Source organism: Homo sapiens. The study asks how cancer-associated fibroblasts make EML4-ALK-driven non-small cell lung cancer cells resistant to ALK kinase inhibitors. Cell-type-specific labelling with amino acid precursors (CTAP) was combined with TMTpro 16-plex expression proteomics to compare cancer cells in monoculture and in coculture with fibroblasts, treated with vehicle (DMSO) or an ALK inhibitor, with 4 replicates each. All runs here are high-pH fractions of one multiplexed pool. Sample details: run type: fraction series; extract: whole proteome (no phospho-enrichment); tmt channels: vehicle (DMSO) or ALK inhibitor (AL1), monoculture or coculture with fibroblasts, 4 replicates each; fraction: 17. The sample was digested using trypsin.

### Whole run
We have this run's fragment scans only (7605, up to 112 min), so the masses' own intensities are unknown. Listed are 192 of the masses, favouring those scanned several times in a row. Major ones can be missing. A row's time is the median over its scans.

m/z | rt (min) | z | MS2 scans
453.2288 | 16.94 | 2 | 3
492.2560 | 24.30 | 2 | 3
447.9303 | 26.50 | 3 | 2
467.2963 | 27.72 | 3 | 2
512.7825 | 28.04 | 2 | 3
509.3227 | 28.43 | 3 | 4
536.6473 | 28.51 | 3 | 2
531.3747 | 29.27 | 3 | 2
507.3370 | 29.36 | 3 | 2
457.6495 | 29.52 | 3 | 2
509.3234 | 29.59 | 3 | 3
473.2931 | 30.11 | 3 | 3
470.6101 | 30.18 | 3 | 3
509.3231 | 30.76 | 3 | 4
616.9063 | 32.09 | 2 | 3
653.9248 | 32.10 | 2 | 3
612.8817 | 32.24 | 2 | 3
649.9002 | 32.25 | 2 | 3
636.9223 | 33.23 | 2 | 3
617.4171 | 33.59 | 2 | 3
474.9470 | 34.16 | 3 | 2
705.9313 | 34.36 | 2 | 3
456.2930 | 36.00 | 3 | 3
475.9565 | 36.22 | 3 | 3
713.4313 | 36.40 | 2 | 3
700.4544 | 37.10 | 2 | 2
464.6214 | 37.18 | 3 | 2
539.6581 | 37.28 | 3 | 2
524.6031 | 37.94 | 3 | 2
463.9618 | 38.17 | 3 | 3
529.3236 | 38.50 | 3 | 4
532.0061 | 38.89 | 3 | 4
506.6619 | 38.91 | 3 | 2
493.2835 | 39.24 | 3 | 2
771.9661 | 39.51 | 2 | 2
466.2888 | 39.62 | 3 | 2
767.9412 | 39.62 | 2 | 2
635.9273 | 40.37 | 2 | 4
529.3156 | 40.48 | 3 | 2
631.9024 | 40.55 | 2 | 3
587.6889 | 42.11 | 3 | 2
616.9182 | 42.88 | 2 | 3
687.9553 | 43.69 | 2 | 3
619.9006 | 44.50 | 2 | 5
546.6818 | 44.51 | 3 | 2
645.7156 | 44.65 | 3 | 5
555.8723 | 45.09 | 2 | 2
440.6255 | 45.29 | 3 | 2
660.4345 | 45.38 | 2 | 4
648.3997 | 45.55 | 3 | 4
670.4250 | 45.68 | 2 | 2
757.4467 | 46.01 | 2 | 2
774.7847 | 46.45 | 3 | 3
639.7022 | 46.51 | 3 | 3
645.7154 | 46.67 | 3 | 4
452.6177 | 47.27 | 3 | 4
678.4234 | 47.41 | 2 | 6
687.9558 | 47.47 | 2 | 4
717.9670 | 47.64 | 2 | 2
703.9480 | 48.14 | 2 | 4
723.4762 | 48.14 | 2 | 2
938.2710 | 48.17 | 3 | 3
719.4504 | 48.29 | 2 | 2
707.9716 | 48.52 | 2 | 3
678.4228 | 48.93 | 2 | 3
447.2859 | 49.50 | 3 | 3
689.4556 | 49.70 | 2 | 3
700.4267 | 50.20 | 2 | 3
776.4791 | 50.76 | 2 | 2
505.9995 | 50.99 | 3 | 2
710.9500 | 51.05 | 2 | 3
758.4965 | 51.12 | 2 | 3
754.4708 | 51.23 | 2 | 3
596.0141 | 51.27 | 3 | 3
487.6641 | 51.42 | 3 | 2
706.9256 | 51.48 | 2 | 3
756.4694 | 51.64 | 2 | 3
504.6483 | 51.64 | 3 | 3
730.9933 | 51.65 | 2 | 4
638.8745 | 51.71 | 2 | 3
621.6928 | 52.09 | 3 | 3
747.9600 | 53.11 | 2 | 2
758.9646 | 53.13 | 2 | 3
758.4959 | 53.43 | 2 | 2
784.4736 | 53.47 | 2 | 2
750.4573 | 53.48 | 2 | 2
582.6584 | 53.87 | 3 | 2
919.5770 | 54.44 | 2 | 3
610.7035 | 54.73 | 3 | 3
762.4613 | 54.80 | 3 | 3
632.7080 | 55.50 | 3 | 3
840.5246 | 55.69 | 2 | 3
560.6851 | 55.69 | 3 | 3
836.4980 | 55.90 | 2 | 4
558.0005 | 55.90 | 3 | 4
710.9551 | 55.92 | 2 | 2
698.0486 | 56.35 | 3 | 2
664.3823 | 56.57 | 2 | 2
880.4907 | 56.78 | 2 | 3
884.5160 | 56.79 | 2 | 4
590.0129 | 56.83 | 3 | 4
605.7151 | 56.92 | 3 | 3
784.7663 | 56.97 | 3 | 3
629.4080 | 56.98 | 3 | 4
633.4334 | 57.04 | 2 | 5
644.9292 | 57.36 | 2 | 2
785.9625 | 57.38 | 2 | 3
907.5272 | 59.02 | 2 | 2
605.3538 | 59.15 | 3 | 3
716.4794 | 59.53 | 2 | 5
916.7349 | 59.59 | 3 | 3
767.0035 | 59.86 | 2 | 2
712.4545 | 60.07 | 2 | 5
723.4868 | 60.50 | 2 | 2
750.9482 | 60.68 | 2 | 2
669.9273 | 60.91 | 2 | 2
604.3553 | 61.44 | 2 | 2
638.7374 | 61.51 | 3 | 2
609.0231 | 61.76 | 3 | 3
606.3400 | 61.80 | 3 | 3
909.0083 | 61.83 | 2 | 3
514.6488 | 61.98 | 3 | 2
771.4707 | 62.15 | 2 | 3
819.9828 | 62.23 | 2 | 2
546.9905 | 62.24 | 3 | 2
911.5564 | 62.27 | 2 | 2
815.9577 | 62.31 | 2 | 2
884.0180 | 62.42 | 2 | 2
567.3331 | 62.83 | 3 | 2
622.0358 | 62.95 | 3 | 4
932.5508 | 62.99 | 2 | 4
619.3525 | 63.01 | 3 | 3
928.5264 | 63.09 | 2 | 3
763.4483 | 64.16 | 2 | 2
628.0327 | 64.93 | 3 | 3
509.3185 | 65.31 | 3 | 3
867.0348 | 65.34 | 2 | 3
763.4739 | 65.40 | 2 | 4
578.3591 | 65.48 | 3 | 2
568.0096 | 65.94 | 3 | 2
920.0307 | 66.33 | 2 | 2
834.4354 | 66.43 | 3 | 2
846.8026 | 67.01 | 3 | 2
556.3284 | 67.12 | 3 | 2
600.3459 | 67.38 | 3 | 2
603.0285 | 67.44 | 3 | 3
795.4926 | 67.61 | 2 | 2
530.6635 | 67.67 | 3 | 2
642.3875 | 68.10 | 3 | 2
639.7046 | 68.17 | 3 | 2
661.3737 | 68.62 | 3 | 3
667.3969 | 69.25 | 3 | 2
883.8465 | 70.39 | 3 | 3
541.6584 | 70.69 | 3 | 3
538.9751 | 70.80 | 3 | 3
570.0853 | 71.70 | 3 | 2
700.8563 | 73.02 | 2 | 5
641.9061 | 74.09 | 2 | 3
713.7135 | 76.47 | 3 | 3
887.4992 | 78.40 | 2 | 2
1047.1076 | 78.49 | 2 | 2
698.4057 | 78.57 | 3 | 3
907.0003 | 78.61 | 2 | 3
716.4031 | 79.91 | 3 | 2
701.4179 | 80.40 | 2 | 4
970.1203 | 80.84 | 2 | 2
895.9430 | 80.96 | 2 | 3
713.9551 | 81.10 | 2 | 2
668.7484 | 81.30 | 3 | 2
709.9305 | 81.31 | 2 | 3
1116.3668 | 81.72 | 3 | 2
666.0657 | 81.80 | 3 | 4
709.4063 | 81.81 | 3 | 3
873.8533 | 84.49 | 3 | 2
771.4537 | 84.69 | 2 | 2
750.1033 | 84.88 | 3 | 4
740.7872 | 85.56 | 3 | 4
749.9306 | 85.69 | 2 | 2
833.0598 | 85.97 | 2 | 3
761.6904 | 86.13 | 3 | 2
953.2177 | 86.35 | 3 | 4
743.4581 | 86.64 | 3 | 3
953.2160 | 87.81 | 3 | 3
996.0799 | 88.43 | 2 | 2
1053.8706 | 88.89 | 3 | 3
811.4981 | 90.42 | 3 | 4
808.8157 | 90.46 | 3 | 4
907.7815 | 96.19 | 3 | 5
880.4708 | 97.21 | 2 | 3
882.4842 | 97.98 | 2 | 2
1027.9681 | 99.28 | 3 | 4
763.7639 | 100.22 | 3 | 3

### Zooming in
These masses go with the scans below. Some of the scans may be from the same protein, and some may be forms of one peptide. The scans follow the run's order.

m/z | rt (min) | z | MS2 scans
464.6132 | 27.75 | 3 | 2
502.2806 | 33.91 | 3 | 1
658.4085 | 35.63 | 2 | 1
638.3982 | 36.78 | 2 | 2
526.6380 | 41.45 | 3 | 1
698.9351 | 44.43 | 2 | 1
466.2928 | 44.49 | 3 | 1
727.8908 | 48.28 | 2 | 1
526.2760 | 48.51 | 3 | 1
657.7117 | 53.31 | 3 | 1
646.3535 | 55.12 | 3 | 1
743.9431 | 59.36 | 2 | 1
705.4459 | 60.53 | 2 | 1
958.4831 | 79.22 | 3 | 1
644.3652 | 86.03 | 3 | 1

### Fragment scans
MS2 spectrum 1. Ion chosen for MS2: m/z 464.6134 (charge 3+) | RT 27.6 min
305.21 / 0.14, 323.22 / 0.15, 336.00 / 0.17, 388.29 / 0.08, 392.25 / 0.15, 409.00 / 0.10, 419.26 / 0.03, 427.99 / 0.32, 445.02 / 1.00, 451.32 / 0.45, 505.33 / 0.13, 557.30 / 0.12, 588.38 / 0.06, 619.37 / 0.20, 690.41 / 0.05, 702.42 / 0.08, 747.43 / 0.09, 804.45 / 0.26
Top hit: [TMTpro]-SINAGGHK[TMTpro], probability 0.99
Assignments: 305.21 = intact tag, 392.25 = b1, 451.32 = y1, 505.33 = b2, 588.38 = y2, 619.37 = b3, 690.41 = b4, 702.42 = y4, 747.43 = b5, 804.45 = b6

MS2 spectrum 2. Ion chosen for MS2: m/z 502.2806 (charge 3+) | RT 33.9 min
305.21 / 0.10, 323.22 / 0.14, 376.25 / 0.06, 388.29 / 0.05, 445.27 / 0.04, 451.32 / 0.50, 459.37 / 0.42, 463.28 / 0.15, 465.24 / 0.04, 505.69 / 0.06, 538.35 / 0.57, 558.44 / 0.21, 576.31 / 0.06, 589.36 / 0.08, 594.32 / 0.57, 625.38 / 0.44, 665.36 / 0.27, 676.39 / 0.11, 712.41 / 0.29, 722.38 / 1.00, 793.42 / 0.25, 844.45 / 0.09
Top hit: [TMTpro]-ASMAGASSSK[TMTpro], probability 0.99
Assignments: 305.21 = intact tag, 376.25 = b1, 445.27 = b2-H2O, 451.32 = y1, 463.28 = b2, 538.35 = y2, 576.31 = b3-H2O, 594.32 = b3, 625.38 = y3, 665.36 = b4, 712.41 = y4, 722.38 = b5, 793.42 = b6

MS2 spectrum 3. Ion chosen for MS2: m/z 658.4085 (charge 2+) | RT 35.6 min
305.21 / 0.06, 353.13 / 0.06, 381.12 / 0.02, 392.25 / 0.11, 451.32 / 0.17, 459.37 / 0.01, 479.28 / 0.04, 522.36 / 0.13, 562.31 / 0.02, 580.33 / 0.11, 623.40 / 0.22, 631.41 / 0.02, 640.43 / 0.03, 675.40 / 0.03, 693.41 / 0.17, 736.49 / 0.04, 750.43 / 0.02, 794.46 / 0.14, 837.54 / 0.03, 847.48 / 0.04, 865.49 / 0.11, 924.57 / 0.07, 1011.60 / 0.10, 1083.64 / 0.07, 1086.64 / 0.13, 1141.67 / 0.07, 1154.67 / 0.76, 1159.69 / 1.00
Top hit: [TMTpro]-SSTITAK[TMTpro], probability 0.99
Assignments: 305.21 = intact tag, 392.25 = b1, 451.32 = y1, 479.28 = b2, 522.36 = y2, 562.31 = b3-H2O, 580.33 = b3, 623.40 = y3, 675.40 = b4-H2O, 693.41 = b4, 736.49 = y4, 794.46 = b5, 837.54 = y5, 847.48 = b6-H2O, 865.49 = b6, 924.57 = y6

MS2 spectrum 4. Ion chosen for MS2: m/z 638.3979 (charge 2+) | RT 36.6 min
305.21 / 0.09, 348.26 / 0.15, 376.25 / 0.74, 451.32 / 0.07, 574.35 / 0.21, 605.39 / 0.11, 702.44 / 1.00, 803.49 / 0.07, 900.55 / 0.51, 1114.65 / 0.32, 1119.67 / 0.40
Top hit: [TMTpro]-APTPPGK[TMTpro], probability 0.99
Assignments: 305.21 = intact tag, 348.26 = a1, 376.25 = b1, 451.32 = y1, 574.35 = b3, 605.39 = y3, 702.44 = y4, 803.49 = y5, 900.55 = y6

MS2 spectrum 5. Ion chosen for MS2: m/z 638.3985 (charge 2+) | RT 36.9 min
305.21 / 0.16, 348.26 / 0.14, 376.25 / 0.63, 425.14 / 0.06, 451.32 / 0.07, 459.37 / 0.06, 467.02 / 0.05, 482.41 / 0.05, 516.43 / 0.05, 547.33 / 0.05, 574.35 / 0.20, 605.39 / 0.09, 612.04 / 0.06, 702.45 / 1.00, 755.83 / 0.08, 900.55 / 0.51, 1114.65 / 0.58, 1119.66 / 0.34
Same precursor as scan 4 and at about the same time. Recurring here: that scan's b1, b3, y1, y3, y4 and y6.
Top hit: [TMTpro]-APTPPGK[TMTpro], probability 0.95
Assignments: 305.21 = intact tag, 348.26 = a1, 376.25 = b1, 451.32 = y1, 574.35 = b3, 605.39 = y3, 702.45 = y4, 900.55 = y6

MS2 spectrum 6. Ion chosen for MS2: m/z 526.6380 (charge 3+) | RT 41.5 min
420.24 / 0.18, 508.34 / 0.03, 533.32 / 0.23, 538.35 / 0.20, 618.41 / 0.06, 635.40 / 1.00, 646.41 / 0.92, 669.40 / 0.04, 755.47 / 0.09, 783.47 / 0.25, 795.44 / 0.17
Top hit: [TMTpro]-DLLHC[Carbamidomethyl]PSK[TMTpro], probability 0.99
Assignments: 420.24 = b1, 533.32 = b2, 538.35 = y2, 618.41 = a3, 635.40 = y3, 646.41 = b3, 755.47 = a4, 783.47 = b4, 795.44 = y4

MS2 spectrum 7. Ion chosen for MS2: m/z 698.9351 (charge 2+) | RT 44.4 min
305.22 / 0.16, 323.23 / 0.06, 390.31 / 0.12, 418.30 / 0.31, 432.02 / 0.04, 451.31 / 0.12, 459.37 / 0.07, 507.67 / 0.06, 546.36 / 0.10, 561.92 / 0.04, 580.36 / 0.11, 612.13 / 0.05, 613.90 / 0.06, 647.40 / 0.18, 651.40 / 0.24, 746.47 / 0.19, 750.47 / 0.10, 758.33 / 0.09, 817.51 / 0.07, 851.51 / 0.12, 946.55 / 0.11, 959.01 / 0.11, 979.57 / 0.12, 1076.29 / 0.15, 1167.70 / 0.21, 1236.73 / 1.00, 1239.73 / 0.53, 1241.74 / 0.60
Top hit: [TMTpro]-LQTVAEK[TMTpro], probability 0.99
Assignments: 305.22 = intact tag, 390.31 = a1, 418.30 = b1, 451.31 = y1, 546.36 = b2, 580.36 = y2, 647.40 = b3, 651.40 = y3, 746.47 = b4, 750.47 = y4, 817.51 = b5, 851.51 = y5, 946.55 = b6, 979.57 = y6

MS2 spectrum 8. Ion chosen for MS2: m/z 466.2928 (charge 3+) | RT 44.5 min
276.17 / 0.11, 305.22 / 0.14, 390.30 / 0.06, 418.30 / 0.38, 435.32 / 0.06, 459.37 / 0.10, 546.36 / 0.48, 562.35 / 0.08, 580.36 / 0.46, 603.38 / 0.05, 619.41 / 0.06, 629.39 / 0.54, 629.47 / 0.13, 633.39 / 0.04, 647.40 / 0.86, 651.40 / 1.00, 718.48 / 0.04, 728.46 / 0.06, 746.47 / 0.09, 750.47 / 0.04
Same neutral mass as scan 7, at another charge and at about the same time. Recurring here: scan 7's b1, b2, b3, b4, y2, y3 and y4.
Top hit: [TMTpro]-LQTVAEK[TMTpro], probability 0.99
Assignments: 305.22 = intact tag, 390.30 = a1, 418.30 = b1, 546.36 = b2, 562.35 = y2-H2O, 580.36 = y2, 619.41 = a3, 629.39 = b3-H2O, 633.39 = y3-H2O, 647.40 = b3, 651.40 = y3, 718.48 = a4, 728.46 = b4-H2O, 746.47 = b4, 750.47 = y4

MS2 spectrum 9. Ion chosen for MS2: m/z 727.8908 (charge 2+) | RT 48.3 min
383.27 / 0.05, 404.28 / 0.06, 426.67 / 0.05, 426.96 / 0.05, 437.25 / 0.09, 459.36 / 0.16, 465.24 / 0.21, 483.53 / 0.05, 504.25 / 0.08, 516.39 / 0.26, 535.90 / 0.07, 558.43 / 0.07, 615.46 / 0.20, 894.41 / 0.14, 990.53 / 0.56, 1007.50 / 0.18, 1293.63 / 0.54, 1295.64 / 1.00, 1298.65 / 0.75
Top hit: no peptide assigned

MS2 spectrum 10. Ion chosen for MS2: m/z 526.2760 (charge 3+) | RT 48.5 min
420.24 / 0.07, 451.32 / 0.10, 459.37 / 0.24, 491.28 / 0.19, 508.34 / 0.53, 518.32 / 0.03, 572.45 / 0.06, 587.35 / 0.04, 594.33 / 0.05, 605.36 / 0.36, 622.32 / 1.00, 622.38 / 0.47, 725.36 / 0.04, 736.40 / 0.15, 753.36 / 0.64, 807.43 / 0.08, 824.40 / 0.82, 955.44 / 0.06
Top hit: [TMTpro]-DAMMAMNGK[TMTpro], probability 0.99
Assignments: 420.24 = b1, 451.32 = y1, 491.28 = b2, 508.34 = y2, 594.33 = a3, 605.36 = y3-NH3, 622.32 = b3, 622.38 = y3, 725.36 = a4, 736.40 = y4-NH3, 753.36 = b4, 807.43 = y5-NH3, 824.40 = b5, 955.44 = b6

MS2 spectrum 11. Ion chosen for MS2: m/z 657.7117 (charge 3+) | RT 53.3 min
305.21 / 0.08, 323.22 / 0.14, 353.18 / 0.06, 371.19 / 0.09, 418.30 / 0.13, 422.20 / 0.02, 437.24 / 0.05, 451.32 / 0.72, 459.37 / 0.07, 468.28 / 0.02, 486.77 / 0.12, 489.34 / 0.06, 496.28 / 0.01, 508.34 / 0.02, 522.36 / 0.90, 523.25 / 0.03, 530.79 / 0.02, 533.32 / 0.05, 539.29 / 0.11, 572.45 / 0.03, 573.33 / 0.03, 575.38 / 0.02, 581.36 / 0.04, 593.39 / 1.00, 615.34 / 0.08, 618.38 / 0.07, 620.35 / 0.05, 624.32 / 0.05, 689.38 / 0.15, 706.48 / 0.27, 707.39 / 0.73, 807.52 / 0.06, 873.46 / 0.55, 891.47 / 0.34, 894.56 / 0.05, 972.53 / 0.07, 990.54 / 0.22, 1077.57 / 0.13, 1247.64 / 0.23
Top hit: [TMTpro]-LDSSPSVSSTLAAK[TMTpro], probability 0.99
Assignments: 305.21 = intact tag, 371.19 = int. SPSV, 418.30 = b1, 451.32 = y1, 522.36 = y2, 533.32 = b2, 575.38 = y3-H2O, 593.39 = y3, 620.35 = b3, 689.38 = b4-H2O, 706.48 = y4, 707.39 = b4, 807.52 = y5, 873.46 = b6-H2O, 891.47 = b6, 894.56 = y6, 972.53 = b7-H2O, 990.54 = b7, 1077.57 = b8, 1247.64 = b10-H2O

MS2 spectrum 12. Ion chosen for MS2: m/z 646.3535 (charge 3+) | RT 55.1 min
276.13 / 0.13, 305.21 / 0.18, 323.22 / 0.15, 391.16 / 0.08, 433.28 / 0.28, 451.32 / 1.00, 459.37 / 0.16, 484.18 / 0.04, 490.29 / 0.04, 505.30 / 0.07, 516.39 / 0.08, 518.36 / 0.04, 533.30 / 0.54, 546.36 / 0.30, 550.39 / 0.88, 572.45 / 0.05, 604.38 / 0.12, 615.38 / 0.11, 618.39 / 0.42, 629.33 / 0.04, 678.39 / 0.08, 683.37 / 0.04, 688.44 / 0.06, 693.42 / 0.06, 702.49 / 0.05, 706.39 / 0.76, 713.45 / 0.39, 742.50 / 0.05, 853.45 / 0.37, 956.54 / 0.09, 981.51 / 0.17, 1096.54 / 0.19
Top hit: [TMTpro]-QLC[Carbamidomethyl]FQDQYVK[TMTpro], probability 0.99
Assignments: 276.13 = int. FQ, 305.21 = intact tag, 391.16 = int. FQD, 451.32 = y1, 518.36 = a2, 550.39 = y2, 678.39 = a3, 706.39 = b3, 713.45 = y3, 853.45 = b4, 956.54 = y5, 981.51 = b5, 1096.54 = b6

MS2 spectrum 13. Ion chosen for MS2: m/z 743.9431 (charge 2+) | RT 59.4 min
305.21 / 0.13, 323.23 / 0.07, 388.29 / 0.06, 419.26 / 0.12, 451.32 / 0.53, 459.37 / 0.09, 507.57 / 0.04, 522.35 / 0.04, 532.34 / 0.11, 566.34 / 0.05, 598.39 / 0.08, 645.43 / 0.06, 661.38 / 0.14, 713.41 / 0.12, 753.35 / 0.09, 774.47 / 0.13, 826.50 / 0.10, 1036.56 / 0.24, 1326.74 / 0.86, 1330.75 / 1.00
Top hit: [TMTpro]-NIELFDK[TMTpro], probability 0.99
Assignments: 305.21 = intact tag, 419.26 = b1, 451.32 = y1, 532.34 = b2, 566.34 = y2, 661.38 = b3, 713.41 = y3, 774.47 = b4, 826.50 = y4, 1036.56 = b6

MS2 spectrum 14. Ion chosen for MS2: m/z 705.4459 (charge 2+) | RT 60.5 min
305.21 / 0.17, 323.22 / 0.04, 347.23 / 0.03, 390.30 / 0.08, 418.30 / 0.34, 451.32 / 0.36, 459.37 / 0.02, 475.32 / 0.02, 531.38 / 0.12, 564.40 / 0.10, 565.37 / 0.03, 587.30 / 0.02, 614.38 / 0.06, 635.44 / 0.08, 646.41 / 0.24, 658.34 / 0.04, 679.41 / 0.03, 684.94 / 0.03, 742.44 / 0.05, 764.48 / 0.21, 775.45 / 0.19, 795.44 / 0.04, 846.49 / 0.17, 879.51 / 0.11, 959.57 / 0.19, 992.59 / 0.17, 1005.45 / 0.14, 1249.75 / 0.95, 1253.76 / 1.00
Top hit: [TMTpro]-LLDEALK[TMTpro], probability 0.90 / [TMTpro]-ILDEALK[TMTpro], probability 0.05
Assignments (best match): 305.21 = intact tag, 390.30 = a1, 418.30 = b1, 451.32 = y1, 531.38 = b2, 564.40 = y2, 635.44 = y3, 646.41 = b3, 764.48 = y4, 775.45 = b4, 846.49 = b5, 879.51 = y5, 959.57 = b6, 992.59 = y6

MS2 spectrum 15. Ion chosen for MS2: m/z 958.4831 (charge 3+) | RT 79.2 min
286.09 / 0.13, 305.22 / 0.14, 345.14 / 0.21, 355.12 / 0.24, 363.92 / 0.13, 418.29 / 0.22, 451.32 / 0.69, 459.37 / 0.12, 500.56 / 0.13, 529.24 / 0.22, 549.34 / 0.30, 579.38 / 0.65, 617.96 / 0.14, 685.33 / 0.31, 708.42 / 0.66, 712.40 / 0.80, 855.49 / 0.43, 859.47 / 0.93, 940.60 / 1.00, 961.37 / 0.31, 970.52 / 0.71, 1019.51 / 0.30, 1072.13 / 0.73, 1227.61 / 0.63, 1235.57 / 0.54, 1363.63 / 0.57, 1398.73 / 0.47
Top hit: [TMTpro]-LMYFC[Carbamidomethyl]TDQLGLEQDFEQK[TMTpro], probability 0.99
Assignments: 345.14 = int. TDQ, 418.29 = b1, 451.32 = y1, 549.34 = b2, 579.38 = y2, 708.42 = y3, 712.40 = b3, 855.49 = y4, 859.47 = b4, 970.52 = y5, 1227.61 = y7, 1235.57 = b7, 1363.63 = b8

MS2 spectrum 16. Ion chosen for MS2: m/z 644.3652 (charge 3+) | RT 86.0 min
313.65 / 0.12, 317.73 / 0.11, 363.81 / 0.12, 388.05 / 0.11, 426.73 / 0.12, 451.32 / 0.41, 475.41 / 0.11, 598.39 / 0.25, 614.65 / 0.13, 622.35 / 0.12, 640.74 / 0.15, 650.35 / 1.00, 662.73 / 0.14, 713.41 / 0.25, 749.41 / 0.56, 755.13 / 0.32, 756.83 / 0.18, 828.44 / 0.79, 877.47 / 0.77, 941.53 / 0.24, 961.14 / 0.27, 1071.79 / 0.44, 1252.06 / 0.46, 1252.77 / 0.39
Top hit: [TMTpro]-DMVVQLIDDFK[TMTpro], probability 0.99
Assignments: 451.32 = y1, 598.39 = y2, 622.35 = a3, 650.35 = b3, 713.41 = y3, 749.41 = b4, 828.44 = y4, 877.47 = b5, 941.53 = y5

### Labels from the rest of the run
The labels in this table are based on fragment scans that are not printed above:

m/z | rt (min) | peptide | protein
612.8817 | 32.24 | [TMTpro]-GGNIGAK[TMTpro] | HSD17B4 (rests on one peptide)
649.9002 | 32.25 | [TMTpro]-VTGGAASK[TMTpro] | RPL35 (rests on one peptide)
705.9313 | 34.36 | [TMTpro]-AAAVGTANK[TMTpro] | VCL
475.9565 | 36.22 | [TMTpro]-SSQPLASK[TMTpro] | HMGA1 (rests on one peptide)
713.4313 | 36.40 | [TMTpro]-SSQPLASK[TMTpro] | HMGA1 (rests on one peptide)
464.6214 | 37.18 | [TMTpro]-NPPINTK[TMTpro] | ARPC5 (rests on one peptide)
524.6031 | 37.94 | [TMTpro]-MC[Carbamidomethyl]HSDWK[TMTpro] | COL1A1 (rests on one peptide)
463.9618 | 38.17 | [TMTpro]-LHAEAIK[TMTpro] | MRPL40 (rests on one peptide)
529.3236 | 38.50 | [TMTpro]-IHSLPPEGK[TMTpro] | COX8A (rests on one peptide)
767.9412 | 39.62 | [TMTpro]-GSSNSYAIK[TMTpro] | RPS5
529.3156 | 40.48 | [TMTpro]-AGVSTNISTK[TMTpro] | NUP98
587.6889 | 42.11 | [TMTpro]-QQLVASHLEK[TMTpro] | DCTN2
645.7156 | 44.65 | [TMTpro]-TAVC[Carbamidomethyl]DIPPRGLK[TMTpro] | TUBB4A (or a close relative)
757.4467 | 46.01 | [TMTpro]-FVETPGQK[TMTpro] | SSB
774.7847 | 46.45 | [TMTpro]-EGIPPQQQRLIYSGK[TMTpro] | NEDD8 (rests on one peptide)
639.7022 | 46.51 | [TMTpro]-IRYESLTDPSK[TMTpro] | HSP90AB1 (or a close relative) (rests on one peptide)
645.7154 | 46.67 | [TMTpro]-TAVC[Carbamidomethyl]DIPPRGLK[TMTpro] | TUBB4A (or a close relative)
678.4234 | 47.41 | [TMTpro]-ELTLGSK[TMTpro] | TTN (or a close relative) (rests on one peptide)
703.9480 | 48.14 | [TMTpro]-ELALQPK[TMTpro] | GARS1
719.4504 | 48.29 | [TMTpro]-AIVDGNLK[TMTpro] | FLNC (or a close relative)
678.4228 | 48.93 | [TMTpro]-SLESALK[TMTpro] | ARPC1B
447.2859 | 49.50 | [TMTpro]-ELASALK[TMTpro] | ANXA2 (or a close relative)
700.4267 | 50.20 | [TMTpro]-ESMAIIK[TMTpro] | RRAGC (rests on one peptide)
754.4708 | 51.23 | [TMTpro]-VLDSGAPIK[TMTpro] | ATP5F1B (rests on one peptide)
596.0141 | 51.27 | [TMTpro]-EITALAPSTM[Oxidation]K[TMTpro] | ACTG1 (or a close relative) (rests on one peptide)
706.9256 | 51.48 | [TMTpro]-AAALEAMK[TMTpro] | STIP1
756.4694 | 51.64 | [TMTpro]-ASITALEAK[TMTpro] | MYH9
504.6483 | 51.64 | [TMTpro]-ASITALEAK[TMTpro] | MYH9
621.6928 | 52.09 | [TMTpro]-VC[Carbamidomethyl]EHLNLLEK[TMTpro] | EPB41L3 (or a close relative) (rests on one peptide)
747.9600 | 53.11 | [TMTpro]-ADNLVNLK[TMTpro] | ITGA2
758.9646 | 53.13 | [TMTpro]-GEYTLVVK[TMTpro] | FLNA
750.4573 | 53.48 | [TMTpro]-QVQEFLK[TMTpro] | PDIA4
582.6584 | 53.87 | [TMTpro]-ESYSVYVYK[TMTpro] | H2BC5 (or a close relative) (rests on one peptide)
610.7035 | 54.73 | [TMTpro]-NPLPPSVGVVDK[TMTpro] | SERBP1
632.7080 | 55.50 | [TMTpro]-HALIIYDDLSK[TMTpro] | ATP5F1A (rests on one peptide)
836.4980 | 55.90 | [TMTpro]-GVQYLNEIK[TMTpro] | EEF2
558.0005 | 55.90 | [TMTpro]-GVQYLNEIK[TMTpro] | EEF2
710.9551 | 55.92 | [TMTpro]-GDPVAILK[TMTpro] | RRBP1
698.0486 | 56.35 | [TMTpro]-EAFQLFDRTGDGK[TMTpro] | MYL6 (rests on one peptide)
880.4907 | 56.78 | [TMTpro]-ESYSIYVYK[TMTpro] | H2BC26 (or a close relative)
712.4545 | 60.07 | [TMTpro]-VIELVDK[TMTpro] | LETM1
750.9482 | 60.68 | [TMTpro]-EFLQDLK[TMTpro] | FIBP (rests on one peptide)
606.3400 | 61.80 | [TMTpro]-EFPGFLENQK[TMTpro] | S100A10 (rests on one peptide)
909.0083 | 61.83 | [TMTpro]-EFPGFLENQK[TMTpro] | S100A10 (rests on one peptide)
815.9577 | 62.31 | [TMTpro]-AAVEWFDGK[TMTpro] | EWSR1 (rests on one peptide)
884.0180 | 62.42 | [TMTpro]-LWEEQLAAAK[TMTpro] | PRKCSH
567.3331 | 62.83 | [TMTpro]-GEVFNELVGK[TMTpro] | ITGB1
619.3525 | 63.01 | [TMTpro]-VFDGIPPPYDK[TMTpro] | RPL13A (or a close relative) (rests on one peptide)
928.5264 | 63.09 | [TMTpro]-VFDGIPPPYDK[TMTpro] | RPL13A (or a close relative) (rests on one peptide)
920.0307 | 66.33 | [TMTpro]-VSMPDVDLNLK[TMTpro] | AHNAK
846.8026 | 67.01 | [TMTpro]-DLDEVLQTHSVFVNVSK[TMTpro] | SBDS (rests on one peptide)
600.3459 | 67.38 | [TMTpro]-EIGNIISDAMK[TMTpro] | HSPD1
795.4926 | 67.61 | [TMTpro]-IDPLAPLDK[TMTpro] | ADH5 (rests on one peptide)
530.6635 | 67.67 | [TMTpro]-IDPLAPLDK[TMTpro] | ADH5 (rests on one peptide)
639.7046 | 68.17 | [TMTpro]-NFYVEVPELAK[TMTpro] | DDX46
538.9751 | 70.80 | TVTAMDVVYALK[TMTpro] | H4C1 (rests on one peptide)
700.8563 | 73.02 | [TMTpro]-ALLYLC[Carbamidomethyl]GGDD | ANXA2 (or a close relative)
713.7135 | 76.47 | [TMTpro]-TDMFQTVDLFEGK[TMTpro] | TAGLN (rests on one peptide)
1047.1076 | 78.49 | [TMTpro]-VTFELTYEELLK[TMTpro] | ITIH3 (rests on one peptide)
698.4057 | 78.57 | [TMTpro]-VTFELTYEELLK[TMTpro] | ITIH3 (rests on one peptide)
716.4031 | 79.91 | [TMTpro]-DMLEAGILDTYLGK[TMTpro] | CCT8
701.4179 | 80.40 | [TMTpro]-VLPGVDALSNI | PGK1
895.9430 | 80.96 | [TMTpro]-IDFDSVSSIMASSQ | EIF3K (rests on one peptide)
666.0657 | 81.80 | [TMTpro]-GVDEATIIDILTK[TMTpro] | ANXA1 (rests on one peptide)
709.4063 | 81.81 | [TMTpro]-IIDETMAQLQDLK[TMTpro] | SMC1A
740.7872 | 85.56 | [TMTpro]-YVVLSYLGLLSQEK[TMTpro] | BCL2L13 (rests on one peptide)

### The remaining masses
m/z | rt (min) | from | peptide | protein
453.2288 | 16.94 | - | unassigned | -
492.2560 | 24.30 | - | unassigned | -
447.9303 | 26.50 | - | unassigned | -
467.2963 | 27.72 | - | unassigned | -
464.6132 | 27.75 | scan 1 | [TMTpro]-SINAGGHK[TMTpro] | VDAC2
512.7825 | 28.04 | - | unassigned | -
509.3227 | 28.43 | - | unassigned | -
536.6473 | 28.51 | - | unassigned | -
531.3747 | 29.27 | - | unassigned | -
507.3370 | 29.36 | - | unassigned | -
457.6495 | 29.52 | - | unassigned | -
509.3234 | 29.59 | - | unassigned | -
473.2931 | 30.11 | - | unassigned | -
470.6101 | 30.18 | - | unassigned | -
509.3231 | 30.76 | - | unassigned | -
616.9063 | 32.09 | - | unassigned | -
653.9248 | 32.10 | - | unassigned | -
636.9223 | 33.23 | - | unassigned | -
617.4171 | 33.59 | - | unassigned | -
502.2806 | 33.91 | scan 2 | [TMTpro]-ASMAGASSSK[TMTpro] | TCOF1
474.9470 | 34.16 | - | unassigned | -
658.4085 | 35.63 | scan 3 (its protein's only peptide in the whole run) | [TMTpro]-SSTITAK[TMTpro] | TNC (rests on one peptide)
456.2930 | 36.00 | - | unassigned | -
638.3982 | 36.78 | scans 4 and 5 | [TMTpro]-APTPPGK[TMTpro] | TCOF1 (or a close relative)
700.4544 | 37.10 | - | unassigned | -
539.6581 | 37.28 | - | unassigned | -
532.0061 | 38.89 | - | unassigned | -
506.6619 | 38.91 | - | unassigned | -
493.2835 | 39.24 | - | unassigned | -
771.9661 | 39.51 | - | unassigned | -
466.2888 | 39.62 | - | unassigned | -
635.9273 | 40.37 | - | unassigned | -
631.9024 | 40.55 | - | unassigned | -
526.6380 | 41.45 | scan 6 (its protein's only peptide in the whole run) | [TMTpro]-DLLHC[Carbamidomethyl]PSK[TMTpro] | ATG5 (rests on one peptide)
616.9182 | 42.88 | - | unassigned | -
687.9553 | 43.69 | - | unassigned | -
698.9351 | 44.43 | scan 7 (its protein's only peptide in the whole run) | [TMTpro]-LQTVAEK[TMTpro] | DDB1 (rests on one peptide)
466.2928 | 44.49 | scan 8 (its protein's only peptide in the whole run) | [TMTpro]-LQTVAEK[TMTpro] | DDB1 (rests on one peptide)
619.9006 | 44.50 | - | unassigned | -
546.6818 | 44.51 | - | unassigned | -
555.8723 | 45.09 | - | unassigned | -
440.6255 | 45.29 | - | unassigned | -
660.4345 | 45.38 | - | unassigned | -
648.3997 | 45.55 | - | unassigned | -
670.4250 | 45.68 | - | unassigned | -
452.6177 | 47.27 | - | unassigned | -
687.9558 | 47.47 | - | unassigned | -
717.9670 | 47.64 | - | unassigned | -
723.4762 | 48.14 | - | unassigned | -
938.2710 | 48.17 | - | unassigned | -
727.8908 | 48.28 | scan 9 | unassigned | -
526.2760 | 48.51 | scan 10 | [TMTpro]-DAMMAMNGK[TMTpro] | CIRBP
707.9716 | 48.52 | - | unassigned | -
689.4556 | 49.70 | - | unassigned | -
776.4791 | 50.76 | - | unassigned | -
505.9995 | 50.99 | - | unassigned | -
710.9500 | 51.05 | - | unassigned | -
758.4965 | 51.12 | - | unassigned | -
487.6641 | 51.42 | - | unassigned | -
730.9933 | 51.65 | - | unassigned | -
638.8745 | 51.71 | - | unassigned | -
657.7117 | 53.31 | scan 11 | [TMTpro]-LDSSPSVSSTLAAK[TMTpro] | TCOF1
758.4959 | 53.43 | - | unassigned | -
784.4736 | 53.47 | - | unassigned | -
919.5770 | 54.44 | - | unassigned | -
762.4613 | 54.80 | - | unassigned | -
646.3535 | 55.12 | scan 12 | [TMTpro]-QLC[Carbamidomethyl]FQDQYVK[TMTpro] | GEMIN5
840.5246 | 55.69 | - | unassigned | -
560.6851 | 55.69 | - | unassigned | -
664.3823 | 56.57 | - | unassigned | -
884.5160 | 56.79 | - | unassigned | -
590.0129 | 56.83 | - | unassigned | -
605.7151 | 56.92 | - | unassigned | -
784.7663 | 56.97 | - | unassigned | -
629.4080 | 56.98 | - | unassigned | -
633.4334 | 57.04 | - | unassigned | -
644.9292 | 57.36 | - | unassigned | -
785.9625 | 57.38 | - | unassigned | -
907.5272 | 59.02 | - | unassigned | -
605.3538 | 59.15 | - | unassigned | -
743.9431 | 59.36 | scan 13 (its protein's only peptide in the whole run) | [TMTpro]-NIELFDK[TMTpro] | KCTD10 (or a close relative) (rests on one peptide)
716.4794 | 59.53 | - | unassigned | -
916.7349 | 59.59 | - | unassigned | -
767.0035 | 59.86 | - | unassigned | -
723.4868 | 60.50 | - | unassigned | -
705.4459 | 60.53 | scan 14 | [TMTpro]-LLDEALK[TMTpro] | EXOC1 (or a close relative)
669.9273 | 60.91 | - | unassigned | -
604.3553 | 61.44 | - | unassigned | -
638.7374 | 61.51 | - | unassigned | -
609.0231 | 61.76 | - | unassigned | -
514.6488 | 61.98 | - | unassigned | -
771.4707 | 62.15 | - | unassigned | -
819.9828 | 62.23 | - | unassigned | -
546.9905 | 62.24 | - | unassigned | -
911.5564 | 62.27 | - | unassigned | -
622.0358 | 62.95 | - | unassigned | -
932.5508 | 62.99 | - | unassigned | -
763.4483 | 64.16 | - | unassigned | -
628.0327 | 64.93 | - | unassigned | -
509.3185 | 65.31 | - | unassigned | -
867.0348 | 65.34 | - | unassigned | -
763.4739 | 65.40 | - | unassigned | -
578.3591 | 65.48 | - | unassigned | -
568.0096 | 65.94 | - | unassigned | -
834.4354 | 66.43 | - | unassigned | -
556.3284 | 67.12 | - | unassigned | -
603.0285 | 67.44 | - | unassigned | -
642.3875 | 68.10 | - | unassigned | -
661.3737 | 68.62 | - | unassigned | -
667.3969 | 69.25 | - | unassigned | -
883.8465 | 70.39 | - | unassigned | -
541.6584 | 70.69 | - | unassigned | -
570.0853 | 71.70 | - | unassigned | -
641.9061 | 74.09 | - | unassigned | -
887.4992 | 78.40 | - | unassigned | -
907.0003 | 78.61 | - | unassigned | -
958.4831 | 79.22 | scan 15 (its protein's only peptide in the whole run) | [TMTpro]-LMYFC[Carbamidomethyl]TDQLGLEQDFEQK[TMTpro] | ARHGAP35 (rests on one peptide)
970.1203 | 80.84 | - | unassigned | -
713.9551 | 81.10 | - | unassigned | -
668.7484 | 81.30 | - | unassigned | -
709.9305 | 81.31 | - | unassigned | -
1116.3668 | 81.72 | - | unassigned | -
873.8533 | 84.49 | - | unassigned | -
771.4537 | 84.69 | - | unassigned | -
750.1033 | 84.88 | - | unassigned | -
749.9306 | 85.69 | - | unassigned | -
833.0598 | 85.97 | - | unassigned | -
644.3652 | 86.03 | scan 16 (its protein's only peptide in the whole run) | [TMTpro]-DMVVQLIDDFK[TMTpro] | SRPK2 (rests on one peptide)
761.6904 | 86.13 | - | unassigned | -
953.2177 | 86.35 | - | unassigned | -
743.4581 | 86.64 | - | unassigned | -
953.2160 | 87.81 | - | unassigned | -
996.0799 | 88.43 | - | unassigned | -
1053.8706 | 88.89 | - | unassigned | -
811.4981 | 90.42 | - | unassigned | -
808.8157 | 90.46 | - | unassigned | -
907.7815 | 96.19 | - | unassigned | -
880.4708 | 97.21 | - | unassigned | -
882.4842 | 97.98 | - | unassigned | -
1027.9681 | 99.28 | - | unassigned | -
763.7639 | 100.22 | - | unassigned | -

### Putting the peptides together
- Scans 2, 4, 5 and 11: 3 peptides of Treacle protein (TCOF1, Q13428). These scans cover residues 912-918, 1035-1044 and 1225-1238 of its 1488 residues. 1 of the peptides could also come from a close relative.